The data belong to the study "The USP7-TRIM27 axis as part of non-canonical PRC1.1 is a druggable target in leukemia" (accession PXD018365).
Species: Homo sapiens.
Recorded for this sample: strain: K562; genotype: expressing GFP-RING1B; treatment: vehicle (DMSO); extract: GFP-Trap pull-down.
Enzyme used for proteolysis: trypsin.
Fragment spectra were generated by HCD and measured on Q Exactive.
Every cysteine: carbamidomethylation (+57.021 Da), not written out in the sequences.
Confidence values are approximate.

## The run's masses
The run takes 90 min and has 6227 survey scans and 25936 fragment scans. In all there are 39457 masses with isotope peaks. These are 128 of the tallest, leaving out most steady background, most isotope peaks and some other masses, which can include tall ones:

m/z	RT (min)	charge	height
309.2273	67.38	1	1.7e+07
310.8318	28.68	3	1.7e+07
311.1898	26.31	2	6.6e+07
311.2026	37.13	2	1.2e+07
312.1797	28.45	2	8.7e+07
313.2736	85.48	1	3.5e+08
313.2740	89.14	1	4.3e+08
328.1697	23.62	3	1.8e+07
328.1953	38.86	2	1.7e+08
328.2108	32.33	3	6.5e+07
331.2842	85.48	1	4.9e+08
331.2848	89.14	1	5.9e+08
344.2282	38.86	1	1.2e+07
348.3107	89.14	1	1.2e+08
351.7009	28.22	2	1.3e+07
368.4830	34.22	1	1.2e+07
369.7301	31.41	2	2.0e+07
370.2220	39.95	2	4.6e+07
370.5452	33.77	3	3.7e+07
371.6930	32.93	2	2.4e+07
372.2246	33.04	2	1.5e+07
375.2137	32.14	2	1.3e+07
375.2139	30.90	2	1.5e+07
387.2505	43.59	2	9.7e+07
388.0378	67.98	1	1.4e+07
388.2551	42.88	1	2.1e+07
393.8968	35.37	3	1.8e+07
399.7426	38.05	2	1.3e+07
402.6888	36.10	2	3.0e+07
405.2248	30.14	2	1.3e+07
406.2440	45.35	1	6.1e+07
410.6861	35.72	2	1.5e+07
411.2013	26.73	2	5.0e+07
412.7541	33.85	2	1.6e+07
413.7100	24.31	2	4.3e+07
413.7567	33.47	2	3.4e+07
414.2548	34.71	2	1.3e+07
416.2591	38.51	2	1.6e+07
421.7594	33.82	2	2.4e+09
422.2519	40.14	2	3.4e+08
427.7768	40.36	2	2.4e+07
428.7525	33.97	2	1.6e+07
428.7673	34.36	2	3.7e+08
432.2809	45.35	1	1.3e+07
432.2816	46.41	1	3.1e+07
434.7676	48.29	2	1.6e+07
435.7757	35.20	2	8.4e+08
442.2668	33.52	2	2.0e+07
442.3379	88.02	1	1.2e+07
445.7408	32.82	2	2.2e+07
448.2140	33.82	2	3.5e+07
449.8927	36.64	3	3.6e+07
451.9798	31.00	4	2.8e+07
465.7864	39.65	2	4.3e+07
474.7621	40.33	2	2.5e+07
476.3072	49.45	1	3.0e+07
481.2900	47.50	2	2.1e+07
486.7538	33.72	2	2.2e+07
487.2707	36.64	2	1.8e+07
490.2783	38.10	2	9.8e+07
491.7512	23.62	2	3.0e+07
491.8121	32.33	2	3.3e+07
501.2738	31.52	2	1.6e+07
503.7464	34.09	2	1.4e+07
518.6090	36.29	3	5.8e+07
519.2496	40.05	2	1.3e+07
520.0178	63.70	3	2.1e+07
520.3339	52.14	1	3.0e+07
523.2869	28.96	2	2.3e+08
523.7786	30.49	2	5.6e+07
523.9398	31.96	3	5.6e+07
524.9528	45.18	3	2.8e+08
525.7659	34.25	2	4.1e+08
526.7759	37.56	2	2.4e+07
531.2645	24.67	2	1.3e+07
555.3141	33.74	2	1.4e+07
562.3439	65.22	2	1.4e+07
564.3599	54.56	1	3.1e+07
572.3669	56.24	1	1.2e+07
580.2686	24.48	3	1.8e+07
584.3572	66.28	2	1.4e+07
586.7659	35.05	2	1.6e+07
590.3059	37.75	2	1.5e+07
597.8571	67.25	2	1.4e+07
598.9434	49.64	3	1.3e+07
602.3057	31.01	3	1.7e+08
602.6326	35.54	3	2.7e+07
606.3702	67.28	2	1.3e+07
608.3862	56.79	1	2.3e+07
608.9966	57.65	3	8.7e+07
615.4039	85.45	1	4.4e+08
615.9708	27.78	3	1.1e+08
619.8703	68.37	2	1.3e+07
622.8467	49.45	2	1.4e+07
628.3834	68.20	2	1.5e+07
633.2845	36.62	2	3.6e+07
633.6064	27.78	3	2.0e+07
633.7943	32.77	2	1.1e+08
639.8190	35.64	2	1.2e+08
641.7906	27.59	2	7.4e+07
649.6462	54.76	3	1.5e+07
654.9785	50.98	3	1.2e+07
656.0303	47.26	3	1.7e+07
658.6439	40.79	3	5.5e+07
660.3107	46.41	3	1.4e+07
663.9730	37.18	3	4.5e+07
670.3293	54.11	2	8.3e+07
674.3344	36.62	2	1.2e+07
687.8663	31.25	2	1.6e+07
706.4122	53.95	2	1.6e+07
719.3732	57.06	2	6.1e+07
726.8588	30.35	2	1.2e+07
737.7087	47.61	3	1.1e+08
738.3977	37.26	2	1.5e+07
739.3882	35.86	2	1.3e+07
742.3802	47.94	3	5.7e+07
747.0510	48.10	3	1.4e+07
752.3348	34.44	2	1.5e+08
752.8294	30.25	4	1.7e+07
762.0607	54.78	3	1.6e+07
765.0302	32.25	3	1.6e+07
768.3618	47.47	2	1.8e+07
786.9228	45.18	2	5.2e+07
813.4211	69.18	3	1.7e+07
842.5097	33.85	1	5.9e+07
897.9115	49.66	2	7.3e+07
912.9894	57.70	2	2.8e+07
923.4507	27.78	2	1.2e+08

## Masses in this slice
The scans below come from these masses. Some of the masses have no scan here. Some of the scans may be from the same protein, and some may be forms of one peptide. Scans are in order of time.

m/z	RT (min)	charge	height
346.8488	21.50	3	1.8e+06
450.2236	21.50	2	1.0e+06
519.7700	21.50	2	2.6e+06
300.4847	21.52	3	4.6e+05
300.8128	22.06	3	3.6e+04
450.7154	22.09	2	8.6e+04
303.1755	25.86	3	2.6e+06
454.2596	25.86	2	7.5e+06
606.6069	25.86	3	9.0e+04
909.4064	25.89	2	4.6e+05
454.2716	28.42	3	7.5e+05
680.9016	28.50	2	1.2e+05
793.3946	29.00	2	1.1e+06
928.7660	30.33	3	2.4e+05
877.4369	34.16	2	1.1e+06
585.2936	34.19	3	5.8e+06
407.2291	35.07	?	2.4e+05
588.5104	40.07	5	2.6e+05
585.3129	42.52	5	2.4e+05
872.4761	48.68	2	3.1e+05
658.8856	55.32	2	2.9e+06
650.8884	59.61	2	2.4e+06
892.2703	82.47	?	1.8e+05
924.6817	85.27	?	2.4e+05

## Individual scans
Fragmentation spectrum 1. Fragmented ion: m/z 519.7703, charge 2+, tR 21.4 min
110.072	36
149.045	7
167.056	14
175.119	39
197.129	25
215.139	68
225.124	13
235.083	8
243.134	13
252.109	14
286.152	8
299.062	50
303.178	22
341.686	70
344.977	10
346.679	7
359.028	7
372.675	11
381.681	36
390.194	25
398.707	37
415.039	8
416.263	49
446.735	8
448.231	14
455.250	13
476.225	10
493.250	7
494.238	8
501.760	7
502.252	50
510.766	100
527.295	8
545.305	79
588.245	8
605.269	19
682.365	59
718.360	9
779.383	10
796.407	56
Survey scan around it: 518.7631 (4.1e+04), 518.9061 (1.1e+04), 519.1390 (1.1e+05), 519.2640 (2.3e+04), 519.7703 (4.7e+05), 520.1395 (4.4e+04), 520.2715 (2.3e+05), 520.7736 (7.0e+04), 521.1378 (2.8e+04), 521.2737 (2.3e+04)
Top candidate: ELNHEIQR (0.99)
Source protein: Lysine-specific demethylase 2B (KDM2B, Q8NHM5)
Fragment ions: 110.072 [immonium H]; 175.119 [y1]; 215.139 [a2]; 225.124 [b2-18]; 243.134 [b2]; 252.109 [int NH]; 286.152 [y2-17]; 303.178 [y2]; 341.686 [y5^2+]; 390.194 [y6-17^2+]; 398.707 [y6^2+]; 416.263 [y3]; 446.735 [y7-17^2+]; 455.250 [y7^2+]; 476.225 [b4-18]; 494.238 [b4]; 510.766 [precursor-18^2+]; 527.295 [y4-18]; 545.305 [y4]; 605.269 [b5-18]; 682.365 [y5]; 718.360 [b6-18]; 779.383 [y6-17]; 796.407 [y6]

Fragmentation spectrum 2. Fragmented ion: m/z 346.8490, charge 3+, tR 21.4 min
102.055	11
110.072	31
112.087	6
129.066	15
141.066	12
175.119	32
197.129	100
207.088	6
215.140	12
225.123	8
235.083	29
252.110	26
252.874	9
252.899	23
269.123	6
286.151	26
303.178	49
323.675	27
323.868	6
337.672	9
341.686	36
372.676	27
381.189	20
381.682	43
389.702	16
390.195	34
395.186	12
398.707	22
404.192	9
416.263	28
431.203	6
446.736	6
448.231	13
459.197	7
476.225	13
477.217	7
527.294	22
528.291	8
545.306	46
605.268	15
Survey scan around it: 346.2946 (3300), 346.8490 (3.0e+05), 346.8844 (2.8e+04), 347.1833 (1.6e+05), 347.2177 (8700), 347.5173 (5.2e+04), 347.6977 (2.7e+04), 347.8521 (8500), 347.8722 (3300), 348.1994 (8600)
Same neutral mass as scan 1, at another charge and at about the same time. Shared peaks include scan 1's y1, y2, y3, y4, y5^2+ and y6^2+.
Top candidate: ELNHEIQR (0.99)
Source protein: Lysine-specific demethylase 2B (KDM2B, Q8NHM5)
Fragment ions: 102.055 [a1]; 110.072 [immonium H]; 112.087 [immonium R-17]; 175.119 [y1]; 215.140 [a2]; 225.123 [b2-18]; 252.110 [int NH]; 286.151 [y2-17]; 303.178 [y2]; 341.686 [y5^2+]; 389.702 [y6-18^2+]; 390.195 [y6-17^2+]; 398.707 [y6^2+]; 416.263 [y3]; 446.736 [y7-17^2+]; 476.225 [b4-18]; 527.294 [y4-18]; 545.306 [y4]; 605.268 [b5-18]

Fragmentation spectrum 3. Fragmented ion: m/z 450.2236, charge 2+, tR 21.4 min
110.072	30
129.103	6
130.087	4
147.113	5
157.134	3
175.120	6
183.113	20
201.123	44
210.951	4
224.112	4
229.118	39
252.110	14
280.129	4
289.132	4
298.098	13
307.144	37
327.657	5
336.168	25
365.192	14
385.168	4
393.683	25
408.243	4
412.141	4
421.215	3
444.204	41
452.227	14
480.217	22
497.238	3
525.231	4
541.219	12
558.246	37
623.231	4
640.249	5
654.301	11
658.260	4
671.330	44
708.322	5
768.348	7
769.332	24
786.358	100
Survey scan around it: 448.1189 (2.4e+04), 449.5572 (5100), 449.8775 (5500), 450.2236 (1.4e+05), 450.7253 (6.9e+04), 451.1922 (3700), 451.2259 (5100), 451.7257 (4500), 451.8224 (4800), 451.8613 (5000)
Top candidate: IDLNHCK (0.99)
Source protein: Lysine-specific demethylase 2B (KDM2B, Q8NHM5)
Fragment ions: 110.072 [immonium H]; 129.103 [y1-18]; 130.087 [y1-17]; 147.113 [y1]; 201.123 [a2]; 229.118 [b2]; 252.110 [int NH]; 289.132 [y2-18]; 298.098 [int HC]; 307.144 [y2]; 327.657 [y5-17^2+]; 336.168 [y5^2+]; 365.192 [int LNH]; 385.168 [y6-17^2+]; 393.683 [y6^2+]; 412.141 [int NHC]; 444.204 [y3]; 541.219 [y4-17]; 558.246 [y4]; 654.301 [y5-17]; 671.330 [y5]; 768.348 [y6-18]; 769.332 [y6-17]; 786.358 [y6]

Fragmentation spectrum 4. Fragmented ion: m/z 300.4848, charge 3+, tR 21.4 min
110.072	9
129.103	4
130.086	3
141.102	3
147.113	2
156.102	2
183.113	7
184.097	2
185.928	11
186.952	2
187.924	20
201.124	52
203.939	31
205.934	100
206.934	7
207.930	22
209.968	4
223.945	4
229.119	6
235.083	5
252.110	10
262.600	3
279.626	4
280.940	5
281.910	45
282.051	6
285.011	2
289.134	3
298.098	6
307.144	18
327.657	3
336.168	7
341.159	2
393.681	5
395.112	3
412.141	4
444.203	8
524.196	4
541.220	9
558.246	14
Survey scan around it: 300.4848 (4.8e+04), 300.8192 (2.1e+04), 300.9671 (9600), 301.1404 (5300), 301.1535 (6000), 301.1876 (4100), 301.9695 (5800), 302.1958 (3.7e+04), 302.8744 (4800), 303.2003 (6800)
Same neutral mass as scan 3, at another charge and at about the same time. The peaks in common include scan 3's b2, y1, y2, y3, y4, y5^2+ and y6^2+.
Top candidate: IDLNHCK (0.99)
Source protein: Lysine-specific demethylase 2B (KDM2B, Q8NHM5)
Fragment ions: 110.072 [immonium H]; 129.103 [y1-18]; 130.086 [y1-17]; 147.113 [y1]; 201.124 [a2]; 229.119 [b2]; 279.626 [y4^2+]; 289.134 [y2-18]; 307.144 [y2]; 327.657 [y5-17^2+]; 336.168 [y5^2+]; 393.681 [y6^2+]; 412.141 [int NHC]; 444.203 [y3]; 541.220 [y4-17]; 558.246 [y4]

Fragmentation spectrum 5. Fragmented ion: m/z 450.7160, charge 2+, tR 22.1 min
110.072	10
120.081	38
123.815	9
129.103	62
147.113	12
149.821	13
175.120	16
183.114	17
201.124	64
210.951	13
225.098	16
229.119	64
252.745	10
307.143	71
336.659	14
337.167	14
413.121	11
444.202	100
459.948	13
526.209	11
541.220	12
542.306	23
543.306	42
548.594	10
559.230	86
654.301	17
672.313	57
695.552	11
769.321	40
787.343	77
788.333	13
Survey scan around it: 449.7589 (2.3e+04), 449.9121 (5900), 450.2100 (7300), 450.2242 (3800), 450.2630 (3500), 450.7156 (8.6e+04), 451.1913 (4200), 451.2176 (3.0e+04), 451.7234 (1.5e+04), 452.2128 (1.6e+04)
Compared with scan 3, the neutral mass is about 0.98 Da heavier. Shared peaks include that scan's b2, y1, y2 and y3. Shifted by that mass, divided by the ion's charge: that scan's y4 to 559.230, y5 to 672.313, y5^2+ to 336.659, y6 to 787.343.
Top candidate: IDLN(+0.98)HCK (0.99)
Source protein: Lysine-specific demethylase 2B (KDM2B, Q8NHM5)
Fragment ions: 110.072 [immonium H]; 129.103 [y1-18]; 147.113 [y1]; 201.124 [a2]; 229.119 [b2]; 307.143 [y2]; 336.659 [y5^2+]; 413.121 [int N(+0.98)HC]; 444.202 [y3]; 526.209 [int LN(+0.98)HC]; 541.220 [y4-18]; 559.230 [y4]; 672.313 [y5]; 769.321 [y6-18]; 787.343 [y6]

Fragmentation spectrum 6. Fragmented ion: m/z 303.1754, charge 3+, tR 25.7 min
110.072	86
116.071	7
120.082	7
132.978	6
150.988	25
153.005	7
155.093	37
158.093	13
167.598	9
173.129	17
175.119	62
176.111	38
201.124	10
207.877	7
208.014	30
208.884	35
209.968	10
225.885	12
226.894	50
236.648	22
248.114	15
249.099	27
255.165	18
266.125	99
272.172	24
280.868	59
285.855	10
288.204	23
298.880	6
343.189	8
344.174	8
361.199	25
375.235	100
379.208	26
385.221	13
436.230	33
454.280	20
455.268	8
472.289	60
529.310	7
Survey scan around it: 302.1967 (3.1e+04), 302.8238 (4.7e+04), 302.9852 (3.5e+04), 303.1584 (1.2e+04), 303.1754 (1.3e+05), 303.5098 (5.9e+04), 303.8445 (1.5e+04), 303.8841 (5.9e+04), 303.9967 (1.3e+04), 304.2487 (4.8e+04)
Top candidate: HQLGPSLR (0.99)
Source protein: Lysine-specific demethylase 2B (KDM2B, Q8NHM5)
Fragment ions: 110.072 [immonium H]; 158.093 [y1-17]; 173.129 [int SL-28]; 175.119 [y1]; 201.124 [int SL]; 236.648 [y4^2+]; 248.114 [b2-18]; 249.099 [b2-17]; 266.125 [b2]; 288.204 [y2]; 361.199 [b3-18]; 375.235 [y3]; 379.208 [b3]; 436.230 [b4]; 454.280 [y4-18]; 472.289 [y4]; 529.310 [y5]

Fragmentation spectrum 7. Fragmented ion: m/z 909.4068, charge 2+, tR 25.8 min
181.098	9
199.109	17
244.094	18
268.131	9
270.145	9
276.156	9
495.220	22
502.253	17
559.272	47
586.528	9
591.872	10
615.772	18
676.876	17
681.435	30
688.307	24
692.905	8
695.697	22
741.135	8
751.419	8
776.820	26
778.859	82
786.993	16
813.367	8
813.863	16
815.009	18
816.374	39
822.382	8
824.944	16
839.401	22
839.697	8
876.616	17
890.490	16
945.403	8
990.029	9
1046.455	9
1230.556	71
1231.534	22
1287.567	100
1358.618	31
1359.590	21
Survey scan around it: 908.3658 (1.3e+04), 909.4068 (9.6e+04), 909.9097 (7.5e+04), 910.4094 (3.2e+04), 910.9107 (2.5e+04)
Top candidate: SSSPTAGPSTEGAEGPEEK (0.99)
Source protein: Lysine-specific demethylase 2B (KDM2B, Q8NHM5)
Fragment ions: 181.098 [int PT-18]; 199.109 [int PT]; 244.094 [b3-18]; 270.145 [int PTA]; 276.156 [y2]; 502.253 [y4]; 559.272 [y5]; 615.772 [y12^2+]; 688.307 [y6]; 778.859 [y16^2+]; 813.367 [y17-18^2+]; 813.863 [y17-17^2+]; 816.374 [y8]; 822.382 [y17^2+]; 945.403 [y9]; 1046.455 [y10]; 1230.556 [y12]; 1287.567 [y13]; 1358.618 [y14]

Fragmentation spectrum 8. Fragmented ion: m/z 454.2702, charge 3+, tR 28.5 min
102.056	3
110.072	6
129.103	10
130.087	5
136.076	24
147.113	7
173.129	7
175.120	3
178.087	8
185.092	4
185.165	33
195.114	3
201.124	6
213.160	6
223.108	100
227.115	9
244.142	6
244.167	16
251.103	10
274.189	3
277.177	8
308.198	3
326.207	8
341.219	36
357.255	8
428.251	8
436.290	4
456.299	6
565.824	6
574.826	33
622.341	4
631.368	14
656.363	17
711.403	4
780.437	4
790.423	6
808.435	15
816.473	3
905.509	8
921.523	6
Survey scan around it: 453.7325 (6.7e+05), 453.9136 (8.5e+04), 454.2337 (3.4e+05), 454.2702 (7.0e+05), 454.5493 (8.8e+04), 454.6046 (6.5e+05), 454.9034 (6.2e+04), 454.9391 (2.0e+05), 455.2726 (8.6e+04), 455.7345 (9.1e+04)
Top candidate: VISRPPPSVSPPK (0.99)
Source protein: Lysine-specific demethylase 2B (KDM2B, Q8NHM5)
Fragment ions: 129.103 [y1-18]; 130.087 [y1-17]; 147.113 [y1]; 173.129 [int IS-28]; 185.092 [int PS]; 185.165 [a2]; 195.114 [int PP]; 201.124 [int IS]; 213.160 [b2]; 244.142 [int SR]; 244.167 [y2]; 277.177 [b5^2+]; 341.219 [y3]; 428.251 [y4]; 456.299 [b4]; 565.824 [y11-18^2+]; 574.826 [y11^2+]; 631.368 [y12^2+]; 711.403 [y7]; 816.473 [b8-18]; 905.509 [y9]

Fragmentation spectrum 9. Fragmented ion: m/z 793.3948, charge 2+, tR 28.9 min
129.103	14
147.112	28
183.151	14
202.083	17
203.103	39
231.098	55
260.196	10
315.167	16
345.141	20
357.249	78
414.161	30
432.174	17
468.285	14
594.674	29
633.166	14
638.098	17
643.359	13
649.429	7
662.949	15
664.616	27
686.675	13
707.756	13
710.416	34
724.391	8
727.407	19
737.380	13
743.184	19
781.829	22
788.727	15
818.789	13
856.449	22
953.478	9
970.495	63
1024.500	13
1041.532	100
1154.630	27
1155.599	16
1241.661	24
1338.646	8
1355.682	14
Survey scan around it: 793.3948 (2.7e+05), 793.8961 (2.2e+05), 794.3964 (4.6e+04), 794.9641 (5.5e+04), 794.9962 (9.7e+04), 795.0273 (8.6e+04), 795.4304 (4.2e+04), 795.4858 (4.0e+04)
Top candidate: TENSLANENQQPIK (0.99)
Source protein: Lysine-specific demethylase 2B (KDM2B, Q8NHM5)
Fragment ions: 129.103 [y1-18]; 147.112 [y1]; 202.083 [int NS]; 203.103 [a2]; 231.098 [b2]; 260.196 [y2]; 315.167 [int NSL]; 345.141 [b3]; 357.249 [y3]; 414.161 [b4-18]; 432.174 [b4]; 468.285 [y4-17]; 727.407 [y6]; 856.449 [y7]; 953.478 [y8-17]; 970.495 [y8]; 1024.500 [y9-17]; 1041.532 [y9]; 1154.630 [y10]; 1241.661 [y11]; 1338.646 [y12-17]; 1355.682 [y12]

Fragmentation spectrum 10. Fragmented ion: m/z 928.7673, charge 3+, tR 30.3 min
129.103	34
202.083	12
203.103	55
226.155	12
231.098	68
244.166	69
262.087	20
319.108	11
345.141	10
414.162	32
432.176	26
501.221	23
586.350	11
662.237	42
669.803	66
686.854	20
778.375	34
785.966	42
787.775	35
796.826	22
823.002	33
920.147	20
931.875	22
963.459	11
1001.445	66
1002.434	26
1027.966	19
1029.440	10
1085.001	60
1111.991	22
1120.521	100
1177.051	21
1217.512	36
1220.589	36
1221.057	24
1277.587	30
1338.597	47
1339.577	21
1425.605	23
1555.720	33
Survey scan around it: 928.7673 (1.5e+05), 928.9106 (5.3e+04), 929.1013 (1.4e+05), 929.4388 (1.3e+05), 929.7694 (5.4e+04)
Compared with scan 9, this peptide measures about 1198.51 Da heavier. The peaks in common include that scan's b2, b3 and b4. Shifted by that mass: that scan's y3 to 1555.720 (y14 here).
Top candidate: TENSLANENQQPIKSEPESEGEEPK (0.90)
Source protein: Lysine-specific demethylase 2B (KDM2B, Q8NHM5)
Fragment ions: 129.103 [y1-18]; 202.083 [int NS]; 203.103 [a2]; 226.155 [y2-18]; 231.098 [b2]; 244.166 [y2]; 345.141 [b3]; 414.162 [b4-18]; 432.176 [b4]; 501.221 [y9^2+]; 778.375 [y14^2+]; 963.459 [y17^2+]; 1001.445 [y9]; 1027.966 [y18^2+]; 1085.001 [y19^2+]; 1111.991 [y20-17^2+]; 1120.521 [y20^2+]; 1177.051 [y21^2+]; 1217.512 [y11]; 1220.589 [y22^2+]; 1277.587 [y23^2+]; 1555.720 [y14]

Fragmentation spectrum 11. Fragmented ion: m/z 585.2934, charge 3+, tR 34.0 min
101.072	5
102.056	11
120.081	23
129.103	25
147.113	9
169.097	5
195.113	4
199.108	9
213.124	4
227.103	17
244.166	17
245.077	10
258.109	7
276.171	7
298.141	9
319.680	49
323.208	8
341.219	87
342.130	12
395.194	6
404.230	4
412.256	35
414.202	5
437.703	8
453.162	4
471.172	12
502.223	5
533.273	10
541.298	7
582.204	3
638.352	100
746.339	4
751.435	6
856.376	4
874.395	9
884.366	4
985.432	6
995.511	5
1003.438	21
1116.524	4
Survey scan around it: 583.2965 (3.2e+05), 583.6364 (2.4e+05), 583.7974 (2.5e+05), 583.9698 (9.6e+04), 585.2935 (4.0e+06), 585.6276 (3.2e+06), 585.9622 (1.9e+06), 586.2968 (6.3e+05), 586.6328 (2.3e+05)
Top candidate: FKQEPEDELPEAPPK (0.99)
Source protein: Lysine-specific demethylase 2B (KDM2B, Q8NHM5)
Fragment ions: 101.072 [immonium Q]; 102.056 [immonium E]; 120.081 [immonium F]; 129.103 [y1-18]; 147.113 [y1]; 169.097 [int AP]; 195.113 [int PP]; 199.108 [int EP-28]; 227.103 [int EP]; 244.166 [y2]; 245.077 [int ED]; 258.109 [int QE]; 276.171 [b2]; 298.141 [int PEA]; 319.680 [y6^2+]; 323.208 [y3-18]; 341.219 [y3]; 342.130 [int PED]; 395.194 [int PEAP]; 404.230 [b3]; 412.256 [y4]; 437.703 [b7^2+]; 471.172 [int EPED]; 502.223 [b8^2+]; 533.273 [b4]; 541.298 [y5]; 638.352 [y6]; 751.435 [y7]; 874.395 [b7]; 985.432 [b8-18]; 995.511 [y9]; 1003.438 [b8]; 1116.524 [b9]

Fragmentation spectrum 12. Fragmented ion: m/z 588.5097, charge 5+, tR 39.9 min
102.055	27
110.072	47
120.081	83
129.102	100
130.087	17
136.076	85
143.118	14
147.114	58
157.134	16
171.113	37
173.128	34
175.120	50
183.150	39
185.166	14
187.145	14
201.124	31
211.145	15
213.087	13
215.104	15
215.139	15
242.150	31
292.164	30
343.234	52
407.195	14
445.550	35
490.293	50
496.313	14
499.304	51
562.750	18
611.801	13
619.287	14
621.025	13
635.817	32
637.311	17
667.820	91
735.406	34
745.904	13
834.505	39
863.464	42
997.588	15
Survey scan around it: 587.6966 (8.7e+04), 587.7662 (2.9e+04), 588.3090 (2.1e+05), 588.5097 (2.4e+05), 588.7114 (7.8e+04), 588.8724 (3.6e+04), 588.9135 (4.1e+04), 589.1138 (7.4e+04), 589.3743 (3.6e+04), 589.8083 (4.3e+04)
Top candidate: HVIRPPPISPPPDSLPLDDGAAHVM(+15.99)HR as its M+1 isotope (0.60)
Source protein: Lysine-specific demethylase 2B (KDM2B, Q8NHM5), if the peptide is right
Fragment ions: 110.072 [immonium H]; 175.120 [y1]; 292.164 [int PPP]; 407.195 [int PPPD]; 445.550 [y12^3+]; 490.293 [b9-18^2+]; 499.304 [b9^2+]; 562.750 [y10^2+]; 619.287 [y11^2+]; 635.817 [y12-64^2+]; 667.820 [y12^2+]; 745.904 [b14^2+]; 997.588 [b9]

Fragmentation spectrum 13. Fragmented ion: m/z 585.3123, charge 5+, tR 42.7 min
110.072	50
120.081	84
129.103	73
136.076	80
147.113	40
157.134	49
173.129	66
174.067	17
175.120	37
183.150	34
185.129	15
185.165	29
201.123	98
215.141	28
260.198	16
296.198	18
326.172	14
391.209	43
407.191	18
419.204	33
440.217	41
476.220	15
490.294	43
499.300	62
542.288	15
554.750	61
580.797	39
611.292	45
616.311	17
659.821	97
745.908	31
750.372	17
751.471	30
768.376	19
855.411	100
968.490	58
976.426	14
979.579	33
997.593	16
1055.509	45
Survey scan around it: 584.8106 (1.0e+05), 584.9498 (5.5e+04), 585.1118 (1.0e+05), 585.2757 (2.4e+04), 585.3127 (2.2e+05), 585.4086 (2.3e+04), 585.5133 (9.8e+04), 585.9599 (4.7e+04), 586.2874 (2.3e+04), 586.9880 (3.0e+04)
Top candidate: HVIRPPPISPPPDSLPLDDGAAHVMHR as its M+1 isotope (0.90)
Source protein: Lysine-specific demethylase 2B (KDM2B, Q8NHM5)
Fragment ions: 110.072 [immonium H]; 175.120 [y1]; 326.172 [int PLD]; 407.191 [int PPPD]; 440.217 [y12^3+]; 490.294 [b9-18^2+]; 499.300 [b9^2+]; 542.288 [y4]; 554.750 [y10^2+]; 611.292 [y11^2+]; 659.821 [y12^2+]; 745.908 [b14^2+]; 750.372 [y6]; 979.579 [b9-18]; 997.593 [b9]

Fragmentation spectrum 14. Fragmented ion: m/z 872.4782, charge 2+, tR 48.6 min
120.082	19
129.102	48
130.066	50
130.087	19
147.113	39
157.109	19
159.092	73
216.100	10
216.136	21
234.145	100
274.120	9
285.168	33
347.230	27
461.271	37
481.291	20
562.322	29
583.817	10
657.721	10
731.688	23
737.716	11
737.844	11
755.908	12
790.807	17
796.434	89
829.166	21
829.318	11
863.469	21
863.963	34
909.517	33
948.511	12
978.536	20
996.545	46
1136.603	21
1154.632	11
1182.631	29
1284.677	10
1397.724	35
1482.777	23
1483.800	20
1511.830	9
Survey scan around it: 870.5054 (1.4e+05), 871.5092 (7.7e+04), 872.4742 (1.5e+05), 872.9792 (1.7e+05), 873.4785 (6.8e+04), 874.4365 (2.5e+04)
Top candidate: RQPVSLDLSWTNISK (0.99)
Source protein: Lysine-specific demethylase 2B (KDM2B, Q8NHM5) (or a close relative)
Fragment ions: 129.102 [y1-18]; 130.087 [y1-17]; 147.113 [y1]; 159.092 [immonium W]; 216.100 [int TN]; 216.136 [y2-18]; 234.145 [y2]; 274.120 [int SW]; 285.168 [b2]; 347.230 [y3]; 461.271 [y4]; 481.291 [b4]; 562.322 [y5]; 755.908 [b13^2+]; 796.434 [b7]; 863.469 [precursor-18^2+]; 863.963 [precursor-17^2+]; 909.517 [b8]; 948.511 [y8]; 978.536 [b9-18]; 996.545 [b9]; 1154.632 [a10]; 1182.631 [b10]; 1397.724 [b12]

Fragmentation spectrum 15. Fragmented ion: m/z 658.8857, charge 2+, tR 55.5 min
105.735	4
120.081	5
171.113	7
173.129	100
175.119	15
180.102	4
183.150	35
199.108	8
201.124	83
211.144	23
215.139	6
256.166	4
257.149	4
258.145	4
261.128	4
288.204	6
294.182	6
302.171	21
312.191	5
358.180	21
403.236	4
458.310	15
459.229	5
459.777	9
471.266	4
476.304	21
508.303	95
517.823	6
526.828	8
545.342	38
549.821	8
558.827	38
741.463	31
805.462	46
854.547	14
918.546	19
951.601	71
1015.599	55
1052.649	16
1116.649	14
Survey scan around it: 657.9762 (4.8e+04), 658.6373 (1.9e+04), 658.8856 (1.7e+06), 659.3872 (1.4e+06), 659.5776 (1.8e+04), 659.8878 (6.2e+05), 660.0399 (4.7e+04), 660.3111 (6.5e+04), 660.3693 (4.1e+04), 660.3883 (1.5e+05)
Top candidate: SITPLM(+15.99)LSGIIR (0.99)
Source protein: Lysine-specific demethylase 2B (KDM2B, Q8NHM5)
Fragment ions: 171.113 [int GI]; 173.129 [a2]; 175.119 [y1]; 183.150 [int PL-28]; 199.108 [int TP]; 201.124 [b2]; 211.144 [int PL]; 215.139 [int IT]; 258.145 [int LSG]; 261.128 [int LM(+15.99)]; 288.204 [y2]; 294.182 [int ITP-18]; 302.171 [b3]; 312.191 [int ITP]; 358.180 [int PLM(+15.99)]; 403.236 [y7^2+]; 458.310 [y4]; 459.229 [int TPLM(+15.99)]; 459.777 [y8^2+]; 471.266 [int PLM(+15.99)L]; 476.304 [y9-64^2+]; 508.303 [y9^2+]; 526.828 [y10-64^2+]; 545.342 [y5]; 549.821 [y10-18^2+]; 558.827 [y10^2+]; 741.463 [y7-64]; 805.462 [y7]; 854.547 [y8-64]; 918.546 [y8]; 951.601 [y9-64]; 1015.599 [y9]; 1052.649 [y10-64]; 1116.649 [y10]

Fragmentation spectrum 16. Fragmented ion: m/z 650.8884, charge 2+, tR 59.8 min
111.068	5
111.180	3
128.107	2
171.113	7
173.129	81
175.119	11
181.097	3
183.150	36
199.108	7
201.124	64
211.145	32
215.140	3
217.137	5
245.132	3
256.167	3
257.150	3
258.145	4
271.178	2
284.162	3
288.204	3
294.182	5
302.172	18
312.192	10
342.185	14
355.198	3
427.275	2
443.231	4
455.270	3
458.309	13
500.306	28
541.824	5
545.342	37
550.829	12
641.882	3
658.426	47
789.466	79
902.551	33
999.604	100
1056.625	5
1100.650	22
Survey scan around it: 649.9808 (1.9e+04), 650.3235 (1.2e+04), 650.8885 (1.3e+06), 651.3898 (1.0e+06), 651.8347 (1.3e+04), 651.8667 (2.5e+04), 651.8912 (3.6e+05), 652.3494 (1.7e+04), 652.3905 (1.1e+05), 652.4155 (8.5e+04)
Against scan 15, this peptide measures about 15.99 Da lighter. Recurring here: that scan's b2, b3, y1, y2, y4 and y5. Shifted by that mass, divided by the ion's charge: scan 15's y7 to 789.466, y8 to 902.551, y9 to 999.604, y9^2+ to 500.306, y10 to 1100.650.
Top candidate: SITPLMLSGIIR (0.99)
Source protein: Lysine-specific demethylase 2B (KDM2B, Q8NHM5)
Fragment ions: 171.113 [int GI]; 173.129 [a2]; 175.119 [y1]; 181.097 [int TP-18]; 183.150 [int PL-28]; 199.108 [int TP]; 201.124 [b2]; 211.145 [int PL]; 215.140 [int IT]; 217.137 [int LM-28]; 245.132 [int LM]; 258.145 [int LSG]; 271.178 [y2-17]; 284.162 [b3-18]; 288.204 [y2]; 294.182 [int ITP-18]; 302.172 [b3]; 312.192 [int ITP]; 342.185 [int PLM]; 443.231 [int TPLM]; 455.270 [int PLML]; 458.309 [y4]; 500.306 [y9^2+]; 541.824 [y10-18^2+]; 545.342 [y5]; 550.829 [y10^2+]; 641.882 [precursor-18^2+]; 658.426 [y6]; 789.466 [y7]; 902.551 [y8]; 999.604 [y9]; 1100.650 [y10]

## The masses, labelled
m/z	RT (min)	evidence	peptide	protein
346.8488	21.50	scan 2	ELNHEIQR	KDM2B
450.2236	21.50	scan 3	IDLNHCK	KDM2B
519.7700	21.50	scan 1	ELNHEIQR	KDM2B
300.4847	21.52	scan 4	IDLNHCK	KDM2B
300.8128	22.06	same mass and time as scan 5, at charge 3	IDLN(+0.98)HCK	KDM2B
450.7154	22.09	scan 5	IDLN(+0.98)HCK	KDM2B
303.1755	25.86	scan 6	HQLGPSLR	KDM2B
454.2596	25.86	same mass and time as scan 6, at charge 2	HQLGPSLR	KDM2B
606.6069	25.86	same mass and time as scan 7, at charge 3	SSSPTAGPSTEGAEGPEEK	KDM2B
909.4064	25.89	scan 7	SSSPTAGPSTEGAEGPEEK	KDM2B
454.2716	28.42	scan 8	VISRPPPSVSPPK	KDM2B
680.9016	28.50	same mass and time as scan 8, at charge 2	VISRPPPSVSPPK	KDM2B
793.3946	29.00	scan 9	TENSLANENQQPIK	KDM2B
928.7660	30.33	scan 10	TENSLANENQQPIKSEPESEGEEPK	KDM2B
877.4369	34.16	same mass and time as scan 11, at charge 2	FKQEPEDELPEAPPK	KDM2B
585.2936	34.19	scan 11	FKQEPEDELPEAPPK	KDM2B
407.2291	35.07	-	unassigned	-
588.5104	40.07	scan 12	HVIRPPPISPPPDSLPLDDGAAHVM(+15.99)HR as its M+1 isotope (uncertain)	KDM2B, if the peptide is right
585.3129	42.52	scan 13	HVIRPPPISPPPDSLPLDDGAAHVMHR as its M+1 isotope	KDM2B
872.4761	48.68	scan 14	RQPVSLDLSWTNISK	KDM2B (or a close relative)
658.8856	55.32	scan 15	SITPLM(+15.99)LSGIIR	KDM2B
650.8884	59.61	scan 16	SITPLMLSGIIR	KDM2B
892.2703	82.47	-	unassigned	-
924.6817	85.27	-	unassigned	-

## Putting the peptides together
- Scans 1, 2, 3, 4, 5, 6, 7, 8, 9, 10, 11, 13, 14, 15 and 16: 11 peptides of Lysine-specific demethylase 2B (KDM2B, Q8NHM5). These scans cover residues 889-903, 912-930, 953-985, 1010-1017, 1022-1034, 1041-1067 and 1105-1138 of its 1336 residues. 1 of the peptides could also come from a close relative. Scan 12 may belong here too.